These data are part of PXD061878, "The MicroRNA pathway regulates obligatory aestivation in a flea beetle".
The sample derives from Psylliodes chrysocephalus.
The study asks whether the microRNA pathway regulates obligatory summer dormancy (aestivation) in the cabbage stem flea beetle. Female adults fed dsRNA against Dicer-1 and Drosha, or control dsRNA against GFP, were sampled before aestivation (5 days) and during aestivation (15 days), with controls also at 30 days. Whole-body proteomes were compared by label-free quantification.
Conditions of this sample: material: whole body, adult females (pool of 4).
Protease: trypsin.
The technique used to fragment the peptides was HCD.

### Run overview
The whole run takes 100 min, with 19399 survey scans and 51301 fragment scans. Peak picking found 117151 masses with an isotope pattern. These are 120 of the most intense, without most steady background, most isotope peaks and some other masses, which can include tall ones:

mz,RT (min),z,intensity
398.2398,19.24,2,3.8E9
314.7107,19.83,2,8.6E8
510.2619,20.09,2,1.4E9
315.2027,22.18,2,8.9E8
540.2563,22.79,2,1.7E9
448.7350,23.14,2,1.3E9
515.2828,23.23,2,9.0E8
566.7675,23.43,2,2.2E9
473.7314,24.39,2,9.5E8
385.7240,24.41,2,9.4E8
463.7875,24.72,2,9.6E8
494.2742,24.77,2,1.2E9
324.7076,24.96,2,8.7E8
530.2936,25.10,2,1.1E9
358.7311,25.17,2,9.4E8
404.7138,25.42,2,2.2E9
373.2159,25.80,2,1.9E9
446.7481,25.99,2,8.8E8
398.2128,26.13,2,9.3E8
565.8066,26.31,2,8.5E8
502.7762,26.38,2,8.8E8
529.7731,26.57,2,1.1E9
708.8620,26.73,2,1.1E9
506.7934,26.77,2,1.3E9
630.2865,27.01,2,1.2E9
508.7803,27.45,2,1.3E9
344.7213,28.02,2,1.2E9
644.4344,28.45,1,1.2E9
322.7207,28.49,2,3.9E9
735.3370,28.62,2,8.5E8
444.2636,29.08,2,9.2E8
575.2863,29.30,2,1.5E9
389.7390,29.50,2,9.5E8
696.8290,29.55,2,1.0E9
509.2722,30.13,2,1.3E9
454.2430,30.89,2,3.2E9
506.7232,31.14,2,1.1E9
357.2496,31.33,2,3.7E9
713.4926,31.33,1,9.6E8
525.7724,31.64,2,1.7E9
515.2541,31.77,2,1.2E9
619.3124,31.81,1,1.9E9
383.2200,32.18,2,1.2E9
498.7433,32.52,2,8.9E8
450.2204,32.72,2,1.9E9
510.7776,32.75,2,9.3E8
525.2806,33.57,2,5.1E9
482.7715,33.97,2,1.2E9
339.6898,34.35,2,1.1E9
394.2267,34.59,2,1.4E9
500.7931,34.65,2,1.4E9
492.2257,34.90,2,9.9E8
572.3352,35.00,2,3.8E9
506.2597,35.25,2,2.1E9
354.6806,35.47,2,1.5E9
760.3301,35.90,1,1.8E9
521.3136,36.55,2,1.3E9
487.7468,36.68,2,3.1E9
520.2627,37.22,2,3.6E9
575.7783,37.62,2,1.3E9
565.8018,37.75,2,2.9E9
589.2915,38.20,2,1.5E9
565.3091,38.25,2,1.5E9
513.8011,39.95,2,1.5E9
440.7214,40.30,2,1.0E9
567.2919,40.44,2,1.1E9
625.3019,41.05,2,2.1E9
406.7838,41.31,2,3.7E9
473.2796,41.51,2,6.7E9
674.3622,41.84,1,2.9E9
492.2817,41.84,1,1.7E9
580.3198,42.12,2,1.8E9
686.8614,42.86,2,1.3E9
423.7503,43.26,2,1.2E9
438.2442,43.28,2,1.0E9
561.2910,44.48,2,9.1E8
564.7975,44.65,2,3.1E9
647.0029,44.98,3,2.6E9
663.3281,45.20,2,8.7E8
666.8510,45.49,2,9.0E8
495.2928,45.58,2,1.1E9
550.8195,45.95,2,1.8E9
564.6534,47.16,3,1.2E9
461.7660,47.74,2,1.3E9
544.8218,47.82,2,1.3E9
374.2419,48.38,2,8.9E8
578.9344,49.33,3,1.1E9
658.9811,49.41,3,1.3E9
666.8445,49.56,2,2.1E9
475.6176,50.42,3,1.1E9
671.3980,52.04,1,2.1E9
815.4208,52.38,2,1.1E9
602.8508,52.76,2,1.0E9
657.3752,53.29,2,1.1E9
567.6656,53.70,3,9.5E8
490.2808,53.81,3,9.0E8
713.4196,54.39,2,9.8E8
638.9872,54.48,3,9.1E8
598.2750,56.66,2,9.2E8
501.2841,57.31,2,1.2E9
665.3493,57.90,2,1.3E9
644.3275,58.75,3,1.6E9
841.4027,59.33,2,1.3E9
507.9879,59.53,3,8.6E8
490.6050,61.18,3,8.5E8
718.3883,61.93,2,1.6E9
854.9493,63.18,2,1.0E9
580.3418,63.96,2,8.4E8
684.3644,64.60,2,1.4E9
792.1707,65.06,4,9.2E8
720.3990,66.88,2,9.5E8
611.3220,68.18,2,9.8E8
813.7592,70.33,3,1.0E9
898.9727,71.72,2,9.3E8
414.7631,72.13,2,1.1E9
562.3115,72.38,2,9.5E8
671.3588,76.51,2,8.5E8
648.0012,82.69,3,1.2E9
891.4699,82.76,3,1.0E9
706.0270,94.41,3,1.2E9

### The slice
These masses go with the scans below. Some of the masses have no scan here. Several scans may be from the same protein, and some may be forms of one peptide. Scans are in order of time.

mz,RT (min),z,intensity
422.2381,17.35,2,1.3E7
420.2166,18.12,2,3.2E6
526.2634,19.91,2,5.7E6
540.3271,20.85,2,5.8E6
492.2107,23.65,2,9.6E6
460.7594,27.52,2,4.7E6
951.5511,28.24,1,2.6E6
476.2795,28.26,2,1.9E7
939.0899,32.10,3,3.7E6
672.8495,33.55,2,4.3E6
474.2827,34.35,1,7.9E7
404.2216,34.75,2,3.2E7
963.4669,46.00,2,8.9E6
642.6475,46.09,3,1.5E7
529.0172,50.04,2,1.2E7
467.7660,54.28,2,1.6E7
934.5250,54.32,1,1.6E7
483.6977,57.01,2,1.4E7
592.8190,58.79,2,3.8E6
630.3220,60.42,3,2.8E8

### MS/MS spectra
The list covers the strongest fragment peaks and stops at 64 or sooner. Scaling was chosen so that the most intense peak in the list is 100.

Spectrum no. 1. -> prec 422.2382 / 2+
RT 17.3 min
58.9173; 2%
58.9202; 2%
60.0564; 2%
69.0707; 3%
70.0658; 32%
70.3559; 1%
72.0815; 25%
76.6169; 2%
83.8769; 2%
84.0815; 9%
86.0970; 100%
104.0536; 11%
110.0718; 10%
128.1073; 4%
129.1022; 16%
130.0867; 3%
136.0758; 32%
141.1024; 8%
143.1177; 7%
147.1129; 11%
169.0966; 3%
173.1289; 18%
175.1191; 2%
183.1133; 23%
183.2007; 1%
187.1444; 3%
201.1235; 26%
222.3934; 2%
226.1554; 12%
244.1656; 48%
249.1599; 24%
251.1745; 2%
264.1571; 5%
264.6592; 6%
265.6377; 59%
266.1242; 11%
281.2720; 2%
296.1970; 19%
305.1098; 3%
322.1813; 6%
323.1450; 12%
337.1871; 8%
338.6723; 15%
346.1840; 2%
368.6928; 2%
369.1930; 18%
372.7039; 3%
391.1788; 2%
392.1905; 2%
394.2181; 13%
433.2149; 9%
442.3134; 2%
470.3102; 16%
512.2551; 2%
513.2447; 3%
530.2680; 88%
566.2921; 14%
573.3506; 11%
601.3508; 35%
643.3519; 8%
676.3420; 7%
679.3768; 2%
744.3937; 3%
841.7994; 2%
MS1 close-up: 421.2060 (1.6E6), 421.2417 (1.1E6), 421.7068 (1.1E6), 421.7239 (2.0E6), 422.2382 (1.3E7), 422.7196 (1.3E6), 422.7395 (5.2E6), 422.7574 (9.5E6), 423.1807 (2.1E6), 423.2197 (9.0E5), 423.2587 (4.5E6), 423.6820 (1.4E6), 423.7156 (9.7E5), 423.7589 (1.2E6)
Sequence: VTIPSGNR
Est. probability: 0.99
Protein: Uncharacterized protein (PSYICH_LOCUS15750, A0A9P0GN27)
Labelled peaks:
- 175.1191: y1
- 346.1840: y3
- 433.2149: y4
- 530.2680: y5
- 265.6377: y5^2+
- 643.3519: y6
- 322.1813: y6^2+
- 744.3937: y7
- 372.7039: y7^2+
- 201.1235: b2
- 512.2551: y5-H2O
- 513.2447: y5-NH3
- 183.1133: b2-H2O
- 296.1970: b3-H2O
- 173.1289: a2
- 70.0658: P immonium
- 72.0815: V immonium
- 86.0970: L/I immonium

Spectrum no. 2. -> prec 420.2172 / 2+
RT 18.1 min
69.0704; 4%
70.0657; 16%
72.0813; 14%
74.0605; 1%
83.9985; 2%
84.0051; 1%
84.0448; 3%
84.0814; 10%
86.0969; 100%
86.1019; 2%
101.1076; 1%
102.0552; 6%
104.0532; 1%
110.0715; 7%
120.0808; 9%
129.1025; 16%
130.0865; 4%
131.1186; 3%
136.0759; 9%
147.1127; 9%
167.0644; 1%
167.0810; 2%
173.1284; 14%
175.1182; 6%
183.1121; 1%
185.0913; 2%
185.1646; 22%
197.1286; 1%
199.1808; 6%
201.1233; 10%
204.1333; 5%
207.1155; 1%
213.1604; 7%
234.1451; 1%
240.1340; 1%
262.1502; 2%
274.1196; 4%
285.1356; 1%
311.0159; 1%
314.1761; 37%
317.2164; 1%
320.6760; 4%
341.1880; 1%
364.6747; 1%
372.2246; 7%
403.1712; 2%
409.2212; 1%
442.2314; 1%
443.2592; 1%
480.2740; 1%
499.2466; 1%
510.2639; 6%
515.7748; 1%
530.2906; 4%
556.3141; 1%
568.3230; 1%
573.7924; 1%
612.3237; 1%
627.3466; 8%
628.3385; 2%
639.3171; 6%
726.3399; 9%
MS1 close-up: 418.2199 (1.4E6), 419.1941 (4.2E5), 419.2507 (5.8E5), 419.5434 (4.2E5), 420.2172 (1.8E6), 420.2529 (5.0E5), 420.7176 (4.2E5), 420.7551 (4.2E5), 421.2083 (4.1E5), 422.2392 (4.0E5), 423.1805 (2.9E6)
Sequence: ISETFSR
Est. probability: 0.99
Protein: Corrinoid adenosyltransferase MMAB (PSYICH_LOCUS1513, A0A9P0CIX7)
Labelled peaks:
- 175.1182: y1
- 262.1502: y2
- 409.2212: y3
- 510.2639: y4
- 639.3171: y5
- 726.3399: y6
- 201.1233: b2
- 183.1121: b2-H2O
- 173.1284: a2
- 74.0605: T immonium
- 84.0448: E-H2O immonium
- 86.0969: L/I immonium
- 102.0552: E immonium
- 120.0808: F immonium

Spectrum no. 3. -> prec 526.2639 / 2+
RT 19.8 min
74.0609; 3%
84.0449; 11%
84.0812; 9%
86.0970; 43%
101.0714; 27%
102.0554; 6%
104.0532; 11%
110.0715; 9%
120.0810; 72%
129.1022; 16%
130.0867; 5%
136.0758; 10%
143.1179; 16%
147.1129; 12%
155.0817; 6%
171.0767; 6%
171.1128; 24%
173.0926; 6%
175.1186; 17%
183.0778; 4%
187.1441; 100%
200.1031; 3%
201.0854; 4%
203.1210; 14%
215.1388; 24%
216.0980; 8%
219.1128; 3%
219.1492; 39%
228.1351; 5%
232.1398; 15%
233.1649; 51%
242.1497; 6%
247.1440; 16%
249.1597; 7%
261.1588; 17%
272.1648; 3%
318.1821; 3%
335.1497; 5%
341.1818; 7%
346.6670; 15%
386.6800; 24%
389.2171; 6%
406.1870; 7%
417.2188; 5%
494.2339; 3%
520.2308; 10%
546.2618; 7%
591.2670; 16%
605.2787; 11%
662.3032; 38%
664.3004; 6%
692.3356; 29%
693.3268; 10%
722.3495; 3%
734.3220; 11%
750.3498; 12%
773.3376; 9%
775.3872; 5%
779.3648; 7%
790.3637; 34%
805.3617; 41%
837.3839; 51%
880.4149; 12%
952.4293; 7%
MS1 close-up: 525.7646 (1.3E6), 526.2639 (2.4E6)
Sequence: TLSGFEQNR
Est. probability: 0.95
Protein: NADP-dependent oxidoreductase domain-containing protein (PSYICH_LOCUS9235, A0A9P0GFQ7)
Labelled peaks:
- 175.1186: y1
- 417.2188: y3
- 546.2618: y4
- 693.3268: y5
- 750.3498: y6
- 837.3839: y7
- 215.1388: b2
- 341.1818: b4-H2O
- 74.0609: a1
- 187.1441: a2
- 84.0449: E-H2O immonium
- 86.0970: L/I immonium
- 101.0714: Q immonium
- 102.0554: E immonium
- 120.0810: F immonium
Probably mixed in: FLQAANAC[Carbamidomethyl]R/2 at m/z 525.76, with b2 261.1588, y2 335.1497, b3 389.2171, y3 406.1870, y4 520.2308, y5 591.2670, y6 662.3032, y7 790.3637

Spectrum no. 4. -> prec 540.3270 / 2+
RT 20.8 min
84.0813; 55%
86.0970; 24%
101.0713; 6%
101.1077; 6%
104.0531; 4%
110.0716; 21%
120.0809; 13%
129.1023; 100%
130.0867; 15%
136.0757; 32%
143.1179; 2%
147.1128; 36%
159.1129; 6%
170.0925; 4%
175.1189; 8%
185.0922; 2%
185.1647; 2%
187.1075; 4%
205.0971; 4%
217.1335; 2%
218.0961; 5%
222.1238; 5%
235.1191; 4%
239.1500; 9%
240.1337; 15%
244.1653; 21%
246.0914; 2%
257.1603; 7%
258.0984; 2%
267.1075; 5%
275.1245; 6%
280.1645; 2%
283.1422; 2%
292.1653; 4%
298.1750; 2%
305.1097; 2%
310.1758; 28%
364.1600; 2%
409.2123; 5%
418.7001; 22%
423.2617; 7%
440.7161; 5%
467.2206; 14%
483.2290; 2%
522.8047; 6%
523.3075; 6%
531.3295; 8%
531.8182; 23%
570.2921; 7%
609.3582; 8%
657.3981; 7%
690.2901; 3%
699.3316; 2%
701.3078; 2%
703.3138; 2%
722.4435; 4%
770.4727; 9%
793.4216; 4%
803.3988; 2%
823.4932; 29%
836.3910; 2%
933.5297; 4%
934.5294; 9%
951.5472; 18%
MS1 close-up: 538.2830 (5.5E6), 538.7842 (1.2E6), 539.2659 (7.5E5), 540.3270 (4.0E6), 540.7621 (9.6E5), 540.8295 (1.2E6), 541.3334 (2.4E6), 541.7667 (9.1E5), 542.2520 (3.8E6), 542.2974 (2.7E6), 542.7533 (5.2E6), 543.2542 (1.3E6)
Sequence: KQTISVLYK
Est. probability: 0.99
Protein: Uncharacterized protein (PSYICH_LOCUS15750, A0A9P0GN27)
Labelled peaks:
- 147.1128: y1
- 310.1758: y2
- 423.2617: y3
- 609.3582: y5
- 722.4435: y6
- 823.4932: y7
- 951.5472: y8
- 257.1603: b2
- 657.3981: b6
- 770.4727: b7
- 933.5297: b8
- 129.1023: y1-H2O
- 130.0867: y1-NH3
- 292.1653: y2-H2O
- 934.5294: y8-NH3
- 239.1500: b2-H2O
- 240.1337: b2-NH3
- 101.1077: a1
- 531.3295: prec-H2O^2+
- 531.8182: prec-NH3^2+
- 159.1129: int. SV-CO
- 187.1075: int. SV
- 84.0813: K-NH3 immonium
- 86.0970: L/I immonium
- 101.0713: Q immonium
- 136.0757: Y immonium

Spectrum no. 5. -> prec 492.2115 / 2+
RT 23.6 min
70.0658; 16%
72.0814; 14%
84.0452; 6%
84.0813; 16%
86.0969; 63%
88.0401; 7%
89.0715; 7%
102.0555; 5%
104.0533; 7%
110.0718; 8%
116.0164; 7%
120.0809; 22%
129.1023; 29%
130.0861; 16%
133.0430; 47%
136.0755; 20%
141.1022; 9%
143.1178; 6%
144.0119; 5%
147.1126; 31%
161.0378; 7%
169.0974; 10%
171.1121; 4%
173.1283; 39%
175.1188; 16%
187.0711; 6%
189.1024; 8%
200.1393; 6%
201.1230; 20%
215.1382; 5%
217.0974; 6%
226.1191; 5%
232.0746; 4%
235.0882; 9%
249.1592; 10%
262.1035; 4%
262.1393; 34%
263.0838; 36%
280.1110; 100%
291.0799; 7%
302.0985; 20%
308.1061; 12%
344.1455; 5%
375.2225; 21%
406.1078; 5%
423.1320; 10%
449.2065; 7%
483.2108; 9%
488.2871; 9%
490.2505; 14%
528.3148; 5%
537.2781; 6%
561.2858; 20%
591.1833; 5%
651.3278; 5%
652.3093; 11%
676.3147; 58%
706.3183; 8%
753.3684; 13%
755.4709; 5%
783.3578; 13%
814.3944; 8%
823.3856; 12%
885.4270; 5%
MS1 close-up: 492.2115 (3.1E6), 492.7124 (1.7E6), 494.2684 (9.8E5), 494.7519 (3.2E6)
Sequence: C[Carbamidomethyl]FDADLDK
Est. probability: 0.99
Protein: Uncharacterized protein (PSYICH_LOCUS15750, A0A9P0GN27)
Labelled peaks:
- 147.1126: y1
- 262.1393: y2
- 375.2225: y3
- 490.2505: y4
- 561.2858: y5
- 676.3147: y6
- 823.3856: y7
- 308.1061: b2
- 423.1320: b3
- 129.1023: y1-H2O
- 130.0861: y1-NH3
- 591.1833: b5-H2O
- 133.0430: a1
- 280.1110: a2
- 187.0711: int. DA
- 302.0985: int. DAD
- 344.1455: int. DLD
- 84.0813: K-NH3 immonium
- 86.0969: L/I immonium
- 88.0401: D immonium
- 120.0809: F immonium

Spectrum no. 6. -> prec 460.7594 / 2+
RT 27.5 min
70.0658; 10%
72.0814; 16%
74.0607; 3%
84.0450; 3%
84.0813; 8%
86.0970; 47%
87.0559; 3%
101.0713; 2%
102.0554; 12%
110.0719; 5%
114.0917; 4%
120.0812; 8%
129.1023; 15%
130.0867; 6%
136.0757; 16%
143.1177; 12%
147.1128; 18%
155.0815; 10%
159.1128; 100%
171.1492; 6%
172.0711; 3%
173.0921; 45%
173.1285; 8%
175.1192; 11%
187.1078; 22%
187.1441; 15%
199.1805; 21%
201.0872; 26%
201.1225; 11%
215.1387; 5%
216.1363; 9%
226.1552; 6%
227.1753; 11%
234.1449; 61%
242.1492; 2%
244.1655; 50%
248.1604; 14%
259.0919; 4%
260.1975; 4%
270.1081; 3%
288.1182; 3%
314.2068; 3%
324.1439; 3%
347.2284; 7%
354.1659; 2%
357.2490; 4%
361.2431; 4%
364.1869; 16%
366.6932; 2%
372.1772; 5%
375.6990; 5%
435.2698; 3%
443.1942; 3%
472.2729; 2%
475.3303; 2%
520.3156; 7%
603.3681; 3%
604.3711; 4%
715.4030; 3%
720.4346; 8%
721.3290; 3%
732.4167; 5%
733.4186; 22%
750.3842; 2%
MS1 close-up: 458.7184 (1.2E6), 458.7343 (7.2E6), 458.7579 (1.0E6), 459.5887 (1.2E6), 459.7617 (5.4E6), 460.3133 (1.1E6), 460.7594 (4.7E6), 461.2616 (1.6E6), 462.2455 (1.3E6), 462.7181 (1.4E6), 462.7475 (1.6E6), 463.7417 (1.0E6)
Sequence: AESIYIPK
Est. probability: 0.90
Protein: Corrinoid adenosyltransferase MMAB (PSYICH_LOCUS1513, A0A9P0CIX7)
Labelled peaks:
- 147.1128: y1
- 244.1655: y2
- 357.2490: y3
- 520.3156: y4
- 720.4346: y6
- 201.0872: b2
- 288.1182: b3
- 129.1023: y1-H2O
- 130.0867: y1-NH3
- 226.1552: y2-H2O
- 270.1081: b3-H2O
- 173.0921: a2
- 364.1869: int. SIY
- 70.0658: P immonium
- 84.0450: E-H2O immonium
- 84.0813: K-NH3 immonium
- 86.0970: L/I immonium
- 102.0554: E immonium
- 136.0757: Y immonium

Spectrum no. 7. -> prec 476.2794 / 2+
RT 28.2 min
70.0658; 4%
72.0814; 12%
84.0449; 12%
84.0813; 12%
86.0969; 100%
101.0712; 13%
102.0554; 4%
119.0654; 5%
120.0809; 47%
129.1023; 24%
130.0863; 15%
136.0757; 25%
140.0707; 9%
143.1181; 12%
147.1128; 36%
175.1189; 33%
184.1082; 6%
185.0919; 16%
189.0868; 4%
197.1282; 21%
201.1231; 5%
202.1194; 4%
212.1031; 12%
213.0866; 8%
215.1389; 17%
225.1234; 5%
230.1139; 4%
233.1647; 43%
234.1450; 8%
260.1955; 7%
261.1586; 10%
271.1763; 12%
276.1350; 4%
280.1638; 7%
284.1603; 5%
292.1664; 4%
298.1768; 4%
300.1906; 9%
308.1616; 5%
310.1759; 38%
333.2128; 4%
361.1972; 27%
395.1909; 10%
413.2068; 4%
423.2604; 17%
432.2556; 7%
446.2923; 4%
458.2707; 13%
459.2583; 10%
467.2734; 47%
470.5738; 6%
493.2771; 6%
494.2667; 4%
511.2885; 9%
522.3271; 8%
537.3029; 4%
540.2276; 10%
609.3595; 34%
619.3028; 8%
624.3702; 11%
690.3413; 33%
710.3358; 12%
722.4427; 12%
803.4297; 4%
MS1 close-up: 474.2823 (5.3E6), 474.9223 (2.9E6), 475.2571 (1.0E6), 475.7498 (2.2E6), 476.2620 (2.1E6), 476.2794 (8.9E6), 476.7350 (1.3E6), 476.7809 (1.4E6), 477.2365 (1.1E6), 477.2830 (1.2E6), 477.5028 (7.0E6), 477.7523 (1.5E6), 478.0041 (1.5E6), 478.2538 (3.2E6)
Compared with scan 4, this peptide measures about 128.10 Da lighter. Recurring here: scan 4's y1, y2, y3, y5 and y6.
Sequence: QTISVLYK
Est. probability: 0.99
Protein: Uncharacterized protein (PSYICH_LOCUS15750, A0A9P0GN27)
Labelled peaks:
- 147.1128: y1
- 310.1759: y2
- 423.2604: y3
- 522.3271: y4
- 609.3595: y5
- 722.4427: y6
- 230.1139: b2
- 129.1023: y1-H2O
- 130.0863: y1-NH3
- 292.1664: y2-H2O
- 212.1031: b2-H2O
- 213.0866: b2-NH3
- 413.2068: b4-NH3
- 511.2885: b5-H2O
- 624.3702: b6-H2O
- 101.0712: a1
- 202.1194: a2
- 467.2734: prec-H2O^2+
- 197.1282: int. TI-H2O
- 201.1231: int. IS
- 215.1389: int. TI
- 300.1906: int. ISV
- 72.0814: V immonium
- 84.0449: Q-NH3 immonium
- 84.0813: K-NH3 immonium
- 86.0969: L/I immonium
- 136.0757: Y immonium

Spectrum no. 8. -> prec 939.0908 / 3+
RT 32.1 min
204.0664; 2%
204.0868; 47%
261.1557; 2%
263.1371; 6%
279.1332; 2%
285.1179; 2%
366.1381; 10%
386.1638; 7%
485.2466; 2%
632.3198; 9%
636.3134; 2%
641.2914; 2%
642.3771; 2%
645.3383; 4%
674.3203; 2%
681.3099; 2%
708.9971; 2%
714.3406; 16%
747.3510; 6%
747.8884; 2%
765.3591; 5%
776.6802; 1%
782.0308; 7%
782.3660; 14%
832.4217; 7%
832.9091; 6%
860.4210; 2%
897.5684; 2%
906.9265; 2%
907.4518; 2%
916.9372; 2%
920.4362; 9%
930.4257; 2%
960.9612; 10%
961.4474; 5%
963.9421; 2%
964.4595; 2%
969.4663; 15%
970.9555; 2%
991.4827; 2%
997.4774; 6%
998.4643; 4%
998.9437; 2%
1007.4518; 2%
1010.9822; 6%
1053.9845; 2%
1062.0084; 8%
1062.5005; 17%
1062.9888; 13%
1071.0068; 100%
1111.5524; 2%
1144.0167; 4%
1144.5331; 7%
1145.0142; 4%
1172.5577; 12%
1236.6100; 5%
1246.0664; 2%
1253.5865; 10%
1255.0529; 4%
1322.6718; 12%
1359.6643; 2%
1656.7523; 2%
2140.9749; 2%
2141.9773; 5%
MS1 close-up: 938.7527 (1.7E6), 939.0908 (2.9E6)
Sequence: DVNHNFTIHLDFSHNK with an N-glycan of about 876 Da, composition not settled, taking the precursor as the M+1 isotope peak
Est. probability: 0.90
Protein: Uncharacterized protein (PSYICH_LOCUS15750, A0A9P0GN27)
Labelled peaks:
- 261.1557: y2
- 485.2466: y4
- 632.3198: y5
- 747.3510: y6
- 860.4210: y7
- 997.4774: y8
- 204.0868: oxonium HexNAc
- 366.1381: oxonium HexHexNAc
- 714.3406: Y1^3+
- 782.0308: Y2^3+
- 969.4663: Y0^2+
- 1071.0068: Y1^2+
- 1144.0167: Y1+Fuc^2+
- 1172.5577: Y2^2+
- 1253.5865: Y3^2+
- 2140.9749: Y1
- 782.3660: Y2^3+ iso1
- 2141.9773: Y1 iso1

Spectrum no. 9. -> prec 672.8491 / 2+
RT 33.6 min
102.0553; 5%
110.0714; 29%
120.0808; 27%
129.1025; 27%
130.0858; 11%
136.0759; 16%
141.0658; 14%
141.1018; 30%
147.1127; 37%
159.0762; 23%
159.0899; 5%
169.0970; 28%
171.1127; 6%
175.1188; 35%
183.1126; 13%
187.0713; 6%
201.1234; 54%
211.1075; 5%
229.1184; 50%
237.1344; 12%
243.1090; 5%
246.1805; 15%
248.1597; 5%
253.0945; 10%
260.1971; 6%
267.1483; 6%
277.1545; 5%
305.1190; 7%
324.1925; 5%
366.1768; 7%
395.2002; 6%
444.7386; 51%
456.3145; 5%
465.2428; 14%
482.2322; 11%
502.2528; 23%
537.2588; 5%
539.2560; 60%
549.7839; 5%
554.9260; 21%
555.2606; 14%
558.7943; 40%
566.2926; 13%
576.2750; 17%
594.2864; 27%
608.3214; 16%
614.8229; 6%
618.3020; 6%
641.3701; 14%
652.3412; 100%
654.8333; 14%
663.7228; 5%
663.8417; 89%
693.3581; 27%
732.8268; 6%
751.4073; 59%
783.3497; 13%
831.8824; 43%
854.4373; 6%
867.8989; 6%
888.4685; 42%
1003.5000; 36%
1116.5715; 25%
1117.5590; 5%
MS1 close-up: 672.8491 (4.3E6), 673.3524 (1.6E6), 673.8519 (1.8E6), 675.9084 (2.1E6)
Sequence: EVLDHVLGSGYR
Est. probability: 0.99
Protein: NADP-dependent oxidoreductase domain-containing protein (PSYICH_LOCUS9235, A0A9P0GFQ7)
Labelled peaks:
- 175.1188: y1
- 395.2002: y3
- 482.2322: y4
- 539.2560: y5
- 652.3412: y6
- 751.4073: y7
- 888.4685: y8
- 444.7386: y8^2+
- 1003.5000: y9
- 502.2528: y9^2+
- 1116.5715: y10
- 558.7943: y10^2+
- 608.3214: y11^2+
- 229.1184: b2
- 594.2864: b5
- 693.3581: b6
- 549.7839: y10-H2O^2+
- 211.1075: b2-H2O
- 324.1925: b3-H2O
- 576.2750: b5-H2O
- 102.0553: a1
- 201.1234: a2
- 566.2926: a5
- 663.8417: prec-H2O^2+
- 171.1127: int. LG
- 237.1344: int. HV
- 253.0945: int. DH
- 366.1768: int. LDH
- 465.2428: int. VLDH
- 110.0714: H immonium
- 136.0759: Y immonium

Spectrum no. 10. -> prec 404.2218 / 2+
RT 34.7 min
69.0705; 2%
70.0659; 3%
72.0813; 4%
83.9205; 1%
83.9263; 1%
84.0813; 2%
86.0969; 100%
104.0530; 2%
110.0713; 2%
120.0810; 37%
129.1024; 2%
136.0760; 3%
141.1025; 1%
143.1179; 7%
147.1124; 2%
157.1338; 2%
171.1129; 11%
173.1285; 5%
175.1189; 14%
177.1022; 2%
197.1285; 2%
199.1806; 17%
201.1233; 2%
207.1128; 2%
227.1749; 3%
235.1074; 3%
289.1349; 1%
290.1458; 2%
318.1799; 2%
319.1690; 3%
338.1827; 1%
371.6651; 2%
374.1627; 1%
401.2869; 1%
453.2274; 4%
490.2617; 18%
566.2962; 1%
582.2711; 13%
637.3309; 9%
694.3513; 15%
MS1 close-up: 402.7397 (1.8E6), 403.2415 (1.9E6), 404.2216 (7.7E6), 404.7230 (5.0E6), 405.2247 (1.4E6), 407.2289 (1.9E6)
Sequence: LGFSLDR
Est. probability: 0.65
Protein: NADP-dependent oxidoreductase domain-containing protein (PSYICH_LOCUS9235, A0A9P0GFQ7), if the peptide is right
Labelled peaks:
- 175.1189: y1
- 290.1458: y2
- 490.2617: y4
- 637.3309: y5
- 319.1690: y5^2+
- 694.3513: y6
- 171.1129: b2
- 318.1799: b3
- 143.1179: a2
- 173.1285: int. SL-CO
- 201.1233: int. SL
- 207.1128: int. FS-CO
- 235.1074: int. FS
- 86.0969: L/I immonium
- 120.0810: F immonium

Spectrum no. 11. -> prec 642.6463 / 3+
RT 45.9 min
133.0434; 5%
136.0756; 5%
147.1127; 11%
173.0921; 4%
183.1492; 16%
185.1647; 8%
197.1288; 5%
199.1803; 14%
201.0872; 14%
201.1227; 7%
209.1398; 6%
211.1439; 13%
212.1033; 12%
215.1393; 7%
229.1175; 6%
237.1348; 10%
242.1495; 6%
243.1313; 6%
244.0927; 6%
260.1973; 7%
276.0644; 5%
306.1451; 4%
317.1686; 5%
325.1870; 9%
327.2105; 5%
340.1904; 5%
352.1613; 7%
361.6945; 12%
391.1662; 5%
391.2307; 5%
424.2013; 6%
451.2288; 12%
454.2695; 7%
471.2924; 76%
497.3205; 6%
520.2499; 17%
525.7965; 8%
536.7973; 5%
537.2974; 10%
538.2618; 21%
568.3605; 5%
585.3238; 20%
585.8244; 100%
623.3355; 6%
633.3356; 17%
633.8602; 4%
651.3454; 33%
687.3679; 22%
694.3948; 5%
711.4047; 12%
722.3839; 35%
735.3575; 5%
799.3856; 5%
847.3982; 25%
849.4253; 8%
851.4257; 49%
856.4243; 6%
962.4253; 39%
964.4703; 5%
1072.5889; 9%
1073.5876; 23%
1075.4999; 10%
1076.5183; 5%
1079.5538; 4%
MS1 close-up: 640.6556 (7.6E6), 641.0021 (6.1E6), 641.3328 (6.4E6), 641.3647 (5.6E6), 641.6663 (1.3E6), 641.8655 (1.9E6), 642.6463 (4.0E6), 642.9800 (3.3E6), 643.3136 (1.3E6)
Sequence: HVDVSLAELDC[Carbamidomethyl]TDPNLK
Est. probability: 0.99
Protein: Uncharacterized protein (PSYICH_LOCUS15750, A0A9P0GN27)
Labelled peaks:
- 147.1127: y1
- 260.1973: y2
- 471.2924: y4
- 687.3679: y6
- 847.3982: y7
- 424.2013: y7^2+
- 962.4253: y8
- 1075.4999: y9
- 237.1348: b2
- 352.1613: b3
- 451.2288: b4
- 538.2618: b5
- 651.3454: b6
- 722.3839: b7
- 361.6945: b7^2+
- 851.4257: b8
- 454.2695: y4-NH3
- 520.2499: b5-H2O
- 633.3356: b6-H2O
- 317.1686: b6-H2O^2+
- 209.1398: a2
- 173.0921: int. AE-CO
- 201.0872: int. AE
- 201.1227: int. SL
- 212.1033: int. PN
- 229.1175: int. LD
- 276.0644: int. DC[Carbamidomethyl]
- 325.1870: int. PNL
- 133.0434: C(cam) immonium

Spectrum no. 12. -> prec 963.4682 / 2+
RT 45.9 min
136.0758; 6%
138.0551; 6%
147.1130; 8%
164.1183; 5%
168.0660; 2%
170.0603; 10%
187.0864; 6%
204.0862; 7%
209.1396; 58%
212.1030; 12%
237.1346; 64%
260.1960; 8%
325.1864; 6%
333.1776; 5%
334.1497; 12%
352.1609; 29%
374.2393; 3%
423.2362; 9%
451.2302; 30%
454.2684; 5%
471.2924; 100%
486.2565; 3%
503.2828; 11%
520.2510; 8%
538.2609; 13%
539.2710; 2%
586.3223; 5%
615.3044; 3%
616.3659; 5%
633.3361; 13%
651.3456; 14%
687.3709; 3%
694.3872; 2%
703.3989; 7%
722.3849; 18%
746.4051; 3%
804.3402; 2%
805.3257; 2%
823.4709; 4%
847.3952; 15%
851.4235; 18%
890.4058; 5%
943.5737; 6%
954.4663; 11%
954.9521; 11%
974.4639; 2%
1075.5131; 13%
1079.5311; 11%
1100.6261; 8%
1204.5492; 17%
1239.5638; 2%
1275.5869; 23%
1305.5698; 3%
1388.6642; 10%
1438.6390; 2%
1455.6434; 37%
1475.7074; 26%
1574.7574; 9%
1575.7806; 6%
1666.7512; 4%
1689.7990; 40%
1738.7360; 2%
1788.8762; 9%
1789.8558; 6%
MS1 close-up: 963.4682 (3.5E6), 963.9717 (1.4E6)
The same neutral mass as scan 11, at another charge and at about the same time. The peaks in common include scan 11's b7, b8, y1, y2, y4, y6, y7 and y9.
Sequence: HVDVSLAELDC[Carbamidomethyl]TDPNLK
Est. probability: 0.99
Protein: Uncharacterized protein (PSYICH_LOCUS15750, A0A9P0GN27)
Labelled peaks:
- 147.1130: y1
- 260.1960: y2
- 374.2393: y3
- 471.2924: y4
- 586.3223: y5
- 687.3709: y6
- 847.3952: y7
- 1075.5131: y9
- 1204.5492: y10
- 1275.5869: y11
- 1388.6642: y12
- 1475.7074: y13
- 1574.7574: y14
- 1689.7990: y15
- 1788.8762: y16
- 237.1346: b2
- 352.1609: b3
- 451.2302: b4
- 538.2609: b5
- 651.3456: b6
- 722.3849: b7
- 851.4235: b8
- 1079.5311: b10
- 1239.5638: b11
- 1455.6434: b13
- 1666.7512: b15
- 890.4058: b16^2+
- 454.2684: y4-NH3
- 334.1497: b3-H2O
- 520.2510: b5-H2O
- 633.3361: b6-H2O
- 209.1396: a2
- 423.2362: a4
- 694.3872: a7
- 954.4663: prec-H2O^2+
- 954.9521: prec-NH3^2+
- 212.1030: int. PN
- 325.1864: int. PNL

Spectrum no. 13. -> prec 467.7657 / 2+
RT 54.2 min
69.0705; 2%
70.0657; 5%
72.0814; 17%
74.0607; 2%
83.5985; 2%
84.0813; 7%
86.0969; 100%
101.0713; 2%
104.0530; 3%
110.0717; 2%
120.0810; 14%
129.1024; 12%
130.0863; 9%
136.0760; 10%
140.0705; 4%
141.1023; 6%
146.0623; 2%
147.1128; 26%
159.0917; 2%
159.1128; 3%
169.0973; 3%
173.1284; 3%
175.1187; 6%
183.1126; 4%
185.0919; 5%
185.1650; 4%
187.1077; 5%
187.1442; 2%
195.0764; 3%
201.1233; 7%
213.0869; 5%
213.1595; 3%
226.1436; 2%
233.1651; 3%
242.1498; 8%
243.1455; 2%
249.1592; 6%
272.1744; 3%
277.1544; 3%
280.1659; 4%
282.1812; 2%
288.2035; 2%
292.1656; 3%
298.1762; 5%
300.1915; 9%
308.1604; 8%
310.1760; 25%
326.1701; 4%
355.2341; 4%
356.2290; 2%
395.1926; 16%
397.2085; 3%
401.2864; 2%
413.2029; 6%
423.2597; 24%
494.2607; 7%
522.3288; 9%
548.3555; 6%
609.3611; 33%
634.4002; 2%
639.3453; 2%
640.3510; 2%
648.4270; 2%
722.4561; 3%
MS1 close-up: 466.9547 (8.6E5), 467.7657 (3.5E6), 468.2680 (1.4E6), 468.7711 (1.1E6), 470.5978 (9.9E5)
Compared with scan 7, this peptide measures about 17.03 Da lighter. Shared peaks include scan 7's y1, y2, y3, y4 and y5. Moved by the same mass: that scan's b2 to 213.0869.
Sequence: [Gln->pyro-Glu]-QTISVLYK
Est. probability: 0.99
Protein: Uncharacterized protein (PSYICH_LOCUS15750, A0A9P0GN27)
Labelled peaks:
- 147.1128: y1
- 310.1760: y2
- 423.2597: y3
- 522.3288: y4
- 609.3611: y5
- 213.0869: b2
- 326.1701: b3
- 413.2029: b4
- 129.1024: y1-H2O
- 130.0863: y1-NH3
- 292.1656: y2-H2O
- 195.0764: b2-H2O
- 308.1604: b3-H2O
- 395.1926: b4-H2O
- 494.2607: b5-H2O
- 185.0919: a2
- 298.1762: a3
- 159.1128: int. SV-CO
- 169.0973: int. SV-H2O
- 173.1284: int. IS-CO
- 183.1126: int. IS-H2O
- 185.1650: int. VL-CO
- 187.1077: int. SV
- 201.1233: int. IS
- 213.1595: int. VL
- 249.1592: int. LY-CO
- 277.1544: int. LY
- 282.1812: int. ISV-H2O
- 300.1915: int. ISV
- 72.0814: V immonium
- 74.0607: T immonium
- 84.0813: K-NH3 immonium
- 86.0969: L/I immonium
- 101.0713: Q immonium
- 136.0760: Y immonium

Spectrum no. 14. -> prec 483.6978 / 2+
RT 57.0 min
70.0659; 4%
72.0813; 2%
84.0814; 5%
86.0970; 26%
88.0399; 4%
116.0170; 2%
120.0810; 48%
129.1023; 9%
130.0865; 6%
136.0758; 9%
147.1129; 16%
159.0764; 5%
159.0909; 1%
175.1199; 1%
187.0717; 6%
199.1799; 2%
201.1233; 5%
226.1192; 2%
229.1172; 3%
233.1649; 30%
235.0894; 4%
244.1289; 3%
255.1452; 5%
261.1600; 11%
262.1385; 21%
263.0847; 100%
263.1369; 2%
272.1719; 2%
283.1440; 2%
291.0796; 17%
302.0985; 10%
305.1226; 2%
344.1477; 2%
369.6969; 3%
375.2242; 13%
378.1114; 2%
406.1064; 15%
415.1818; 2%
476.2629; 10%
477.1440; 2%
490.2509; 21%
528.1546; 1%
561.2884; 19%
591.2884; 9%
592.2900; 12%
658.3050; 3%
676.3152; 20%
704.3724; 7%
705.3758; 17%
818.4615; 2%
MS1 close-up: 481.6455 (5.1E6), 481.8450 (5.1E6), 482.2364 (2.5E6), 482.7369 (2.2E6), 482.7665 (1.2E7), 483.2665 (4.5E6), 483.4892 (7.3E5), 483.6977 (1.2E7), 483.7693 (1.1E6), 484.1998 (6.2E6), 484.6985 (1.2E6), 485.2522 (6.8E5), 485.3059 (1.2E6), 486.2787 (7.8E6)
Against scan 5, the neutral mass is about 17.03 Da lighter. The peaks in common include that scan's y1, y2, y3, y4, y5 and y6. Moved by the same mass: that scan's b2 to 291.0796, b3 to 406.1064.
Sequence: C[Pyro-carbamidomethyl]FDADLDK
Est. probability: 0.75
Protein: Uncharacterized protein (PSYICH_LOCUS15750, A0A9P0GN27), if the peptide is right
Labelled peaks:
- 147.1129: y1
- 262.1385: y2
- 375.2242: y3
- 490.2509: y4
- 561.2884: y5
- 676.3152: y6
- 291.0796: b2
- 406.1064: b3
- 477.1440: b4
- 129.1023: y1-H2O
- 130.0865: y1-NH3
- 244.1289: y2-H2O
- 658.3050: y6-H2O
- 116.0170: a1
- 263.0847: a2
- 378.1114: a3
- 159.0764: int. DA-CO
- 187.0717: int. DA
- 201.1233: int. DL-CO
- 229.1172: int. DL
- 302.0985: int. DAD
- 344.1477: int. DLD
- 415.1818: int. DADL
- 84.0814: K-NH3 immonium
- 86.0970: L/I immonium
- 88.0399: D immonium
- 120.0810: F immonium

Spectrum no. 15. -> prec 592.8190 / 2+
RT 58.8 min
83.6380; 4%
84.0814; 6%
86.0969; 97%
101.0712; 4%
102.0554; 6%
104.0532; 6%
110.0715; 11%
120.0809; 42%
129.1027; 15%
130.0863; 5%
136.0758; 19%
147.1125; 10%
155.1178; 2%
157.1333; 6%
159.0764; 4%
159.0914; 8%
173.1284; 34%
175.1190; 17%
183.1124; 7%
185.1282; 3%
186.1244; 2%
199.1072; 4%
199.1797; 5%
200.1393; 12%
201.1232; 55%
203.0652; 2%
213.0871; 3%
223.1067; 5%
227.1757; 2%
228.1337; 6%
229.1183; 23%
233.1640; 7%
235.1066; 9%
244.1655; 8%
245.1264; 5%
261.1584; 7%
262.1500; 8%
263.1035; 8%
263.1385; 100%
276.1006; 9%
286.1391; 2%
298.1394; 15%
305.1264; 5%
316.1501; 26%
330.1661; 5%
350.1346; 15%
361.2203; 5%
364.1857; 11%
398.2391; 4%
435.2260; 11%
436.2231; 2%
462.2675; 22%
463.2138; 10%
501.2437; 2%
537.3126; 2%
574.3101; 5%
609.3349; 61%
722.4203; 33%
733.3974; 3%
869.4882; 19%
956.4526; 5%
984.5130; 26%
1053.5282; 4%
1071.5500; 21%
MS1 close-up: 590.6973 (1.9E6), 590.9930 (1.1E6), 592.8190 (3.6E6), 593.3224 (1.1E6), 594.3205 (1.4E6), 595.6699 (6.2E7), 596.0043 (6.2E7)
Sequence: LSDFLFTVSR
Est. probability: 0.99
Protein: Corrinoid adenosyltransferase MMAB (PSYICH_LOCUS1513, A0A9P0CIX7)
Labelled peaks:
- 175.1190: y1
- 262.1500: y2
- 361.2203: y3
- 462.2675: y4
- 609.3349: y5
- 722.4203: y6
- 869.4882: y7
- 984.5130: y8
- 1071.5500: y9
- 201.1232: b2
- 316.1501: b3
- 463.2138: b4
- 245.1264: y2-NH3
- 1053.5282: y9-H2O
- 183.1124: b2-H2O
- 298.1394: b3-H2O
- 173.1284: a2
- 435.2260: a4
- 203.0652: int. SD
- 233.1640: int. FL-CO
- 235.1066: int. DF-CO
- 261.1584: int. FL
- 263.1035: int. DF
- 350.1346: int. SDF
- 86.0969: L/I immonium
- 120.0809: F immonium

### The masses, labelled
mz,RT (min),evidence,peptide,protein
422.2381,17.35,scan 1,VTIPSGNR,Uncharacterized protein (A0A9P0GN27)
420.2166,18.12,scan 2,ISETFSR,Corrinoid adenosyltransferase MMAB (A0A9P0CIX7)
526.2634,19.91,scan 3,TLSGFEQNR,NADP-dependent oxidoreductase domain-containing protein (A0A9P0GFQ7)
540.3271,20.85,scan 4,KQTISVLYK,Uncharacterized protein (A0A9P0GN27)
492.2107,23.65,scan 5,C[Carbamidomethyl]FDADLDK,Uncharacterized protein (A0A9P0GN27)
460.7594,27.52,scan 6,AESIYIPK,Corrinoid adenosyltransferase MMAB (A0A9P0CIX7)
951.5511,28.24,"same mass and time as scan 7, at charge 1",QTISVLYK,Uncharacterized protein (A0A9P0GN27)
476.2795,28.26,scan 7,QTISVLYK,Uncharacterized protein (A0A9P0GN27)
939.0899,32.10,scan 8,"DVNHNFTIHLDFSHNK carrying about 876 Da of N-glycan of unsettled composition, taking the precursor as the M+1 isotope peak",Uncharacterized protein (A0A9P0GN27)
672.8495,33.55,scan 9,EVLDHVLGSGYR,NADP-dependent oxidoreductase domain-containing protein (A0A9P0GFQ7)
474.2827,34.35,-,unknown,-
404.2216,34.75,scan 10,LGFSLDR (uncertain),"NADP-dependent oxidoreductase domain-containing protein (A0A9P0GFQ7), if the peptide is right"
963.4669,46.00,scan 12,HVDVSLAELDC[Carbamidomethyl]TDPNLK,Uncharacterized protein (A0A9P0GN27)
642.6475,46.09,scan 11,HVDVSLAELDC[Carbamidomethyl]TDPNLK,Uncharacterized protein (A0A9P0GN27)
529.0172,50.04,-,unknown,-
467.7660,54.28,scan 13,[Gln->pyro-Glu]-QTISVLYK,Uncharacterized protein (A0A9P0GN27)
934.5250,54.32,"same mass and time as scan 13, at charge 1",[Gln->pyro-Glu]-QTISVLYK,Uncharacterized protein (A0A9P0GN27)
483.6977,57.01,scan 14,C[Pyro-carbamidomethyl]FDADLDK (uncertain),"Uncharacterized protein (A0A9P0GN27), if the peptide is right"
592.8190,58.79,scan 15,LSDFLFTVSR,Corrinoid adenosyltransferase MMAB (A0A9P0CIX7)
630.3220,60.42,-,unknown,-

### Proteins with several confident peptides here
- Scans 1, 4, 5, 7, 8, 11, 12 and 13: 6 peptides of Uncharacterized protein (PSYICH_LOCUS15750, A0A9P0GN27). These scans cover residues 41-48, 65-73, 204-219, 269-276 and 307-323 of its 356 residues. Scan 14 may belong here too.
- Scans 2, 6 and 15: 3 peptides of Corrinoid adenosyltransferase MMAB (PSYICH_LOCUS1513, A0A9P0CIX7). These scans cover residues 39-45, 192-201 and 210-217 of its 225 residues.
- Scans 3 and 9: 2 peptides of NADP-dependent oxidoreductase domain-containing protein (PSYICH_LOCUS9235, A0A9P0GFQ7). These scans cover residues 59-70 and 302-310 of its 319 residues. Scan 10 may belong here too.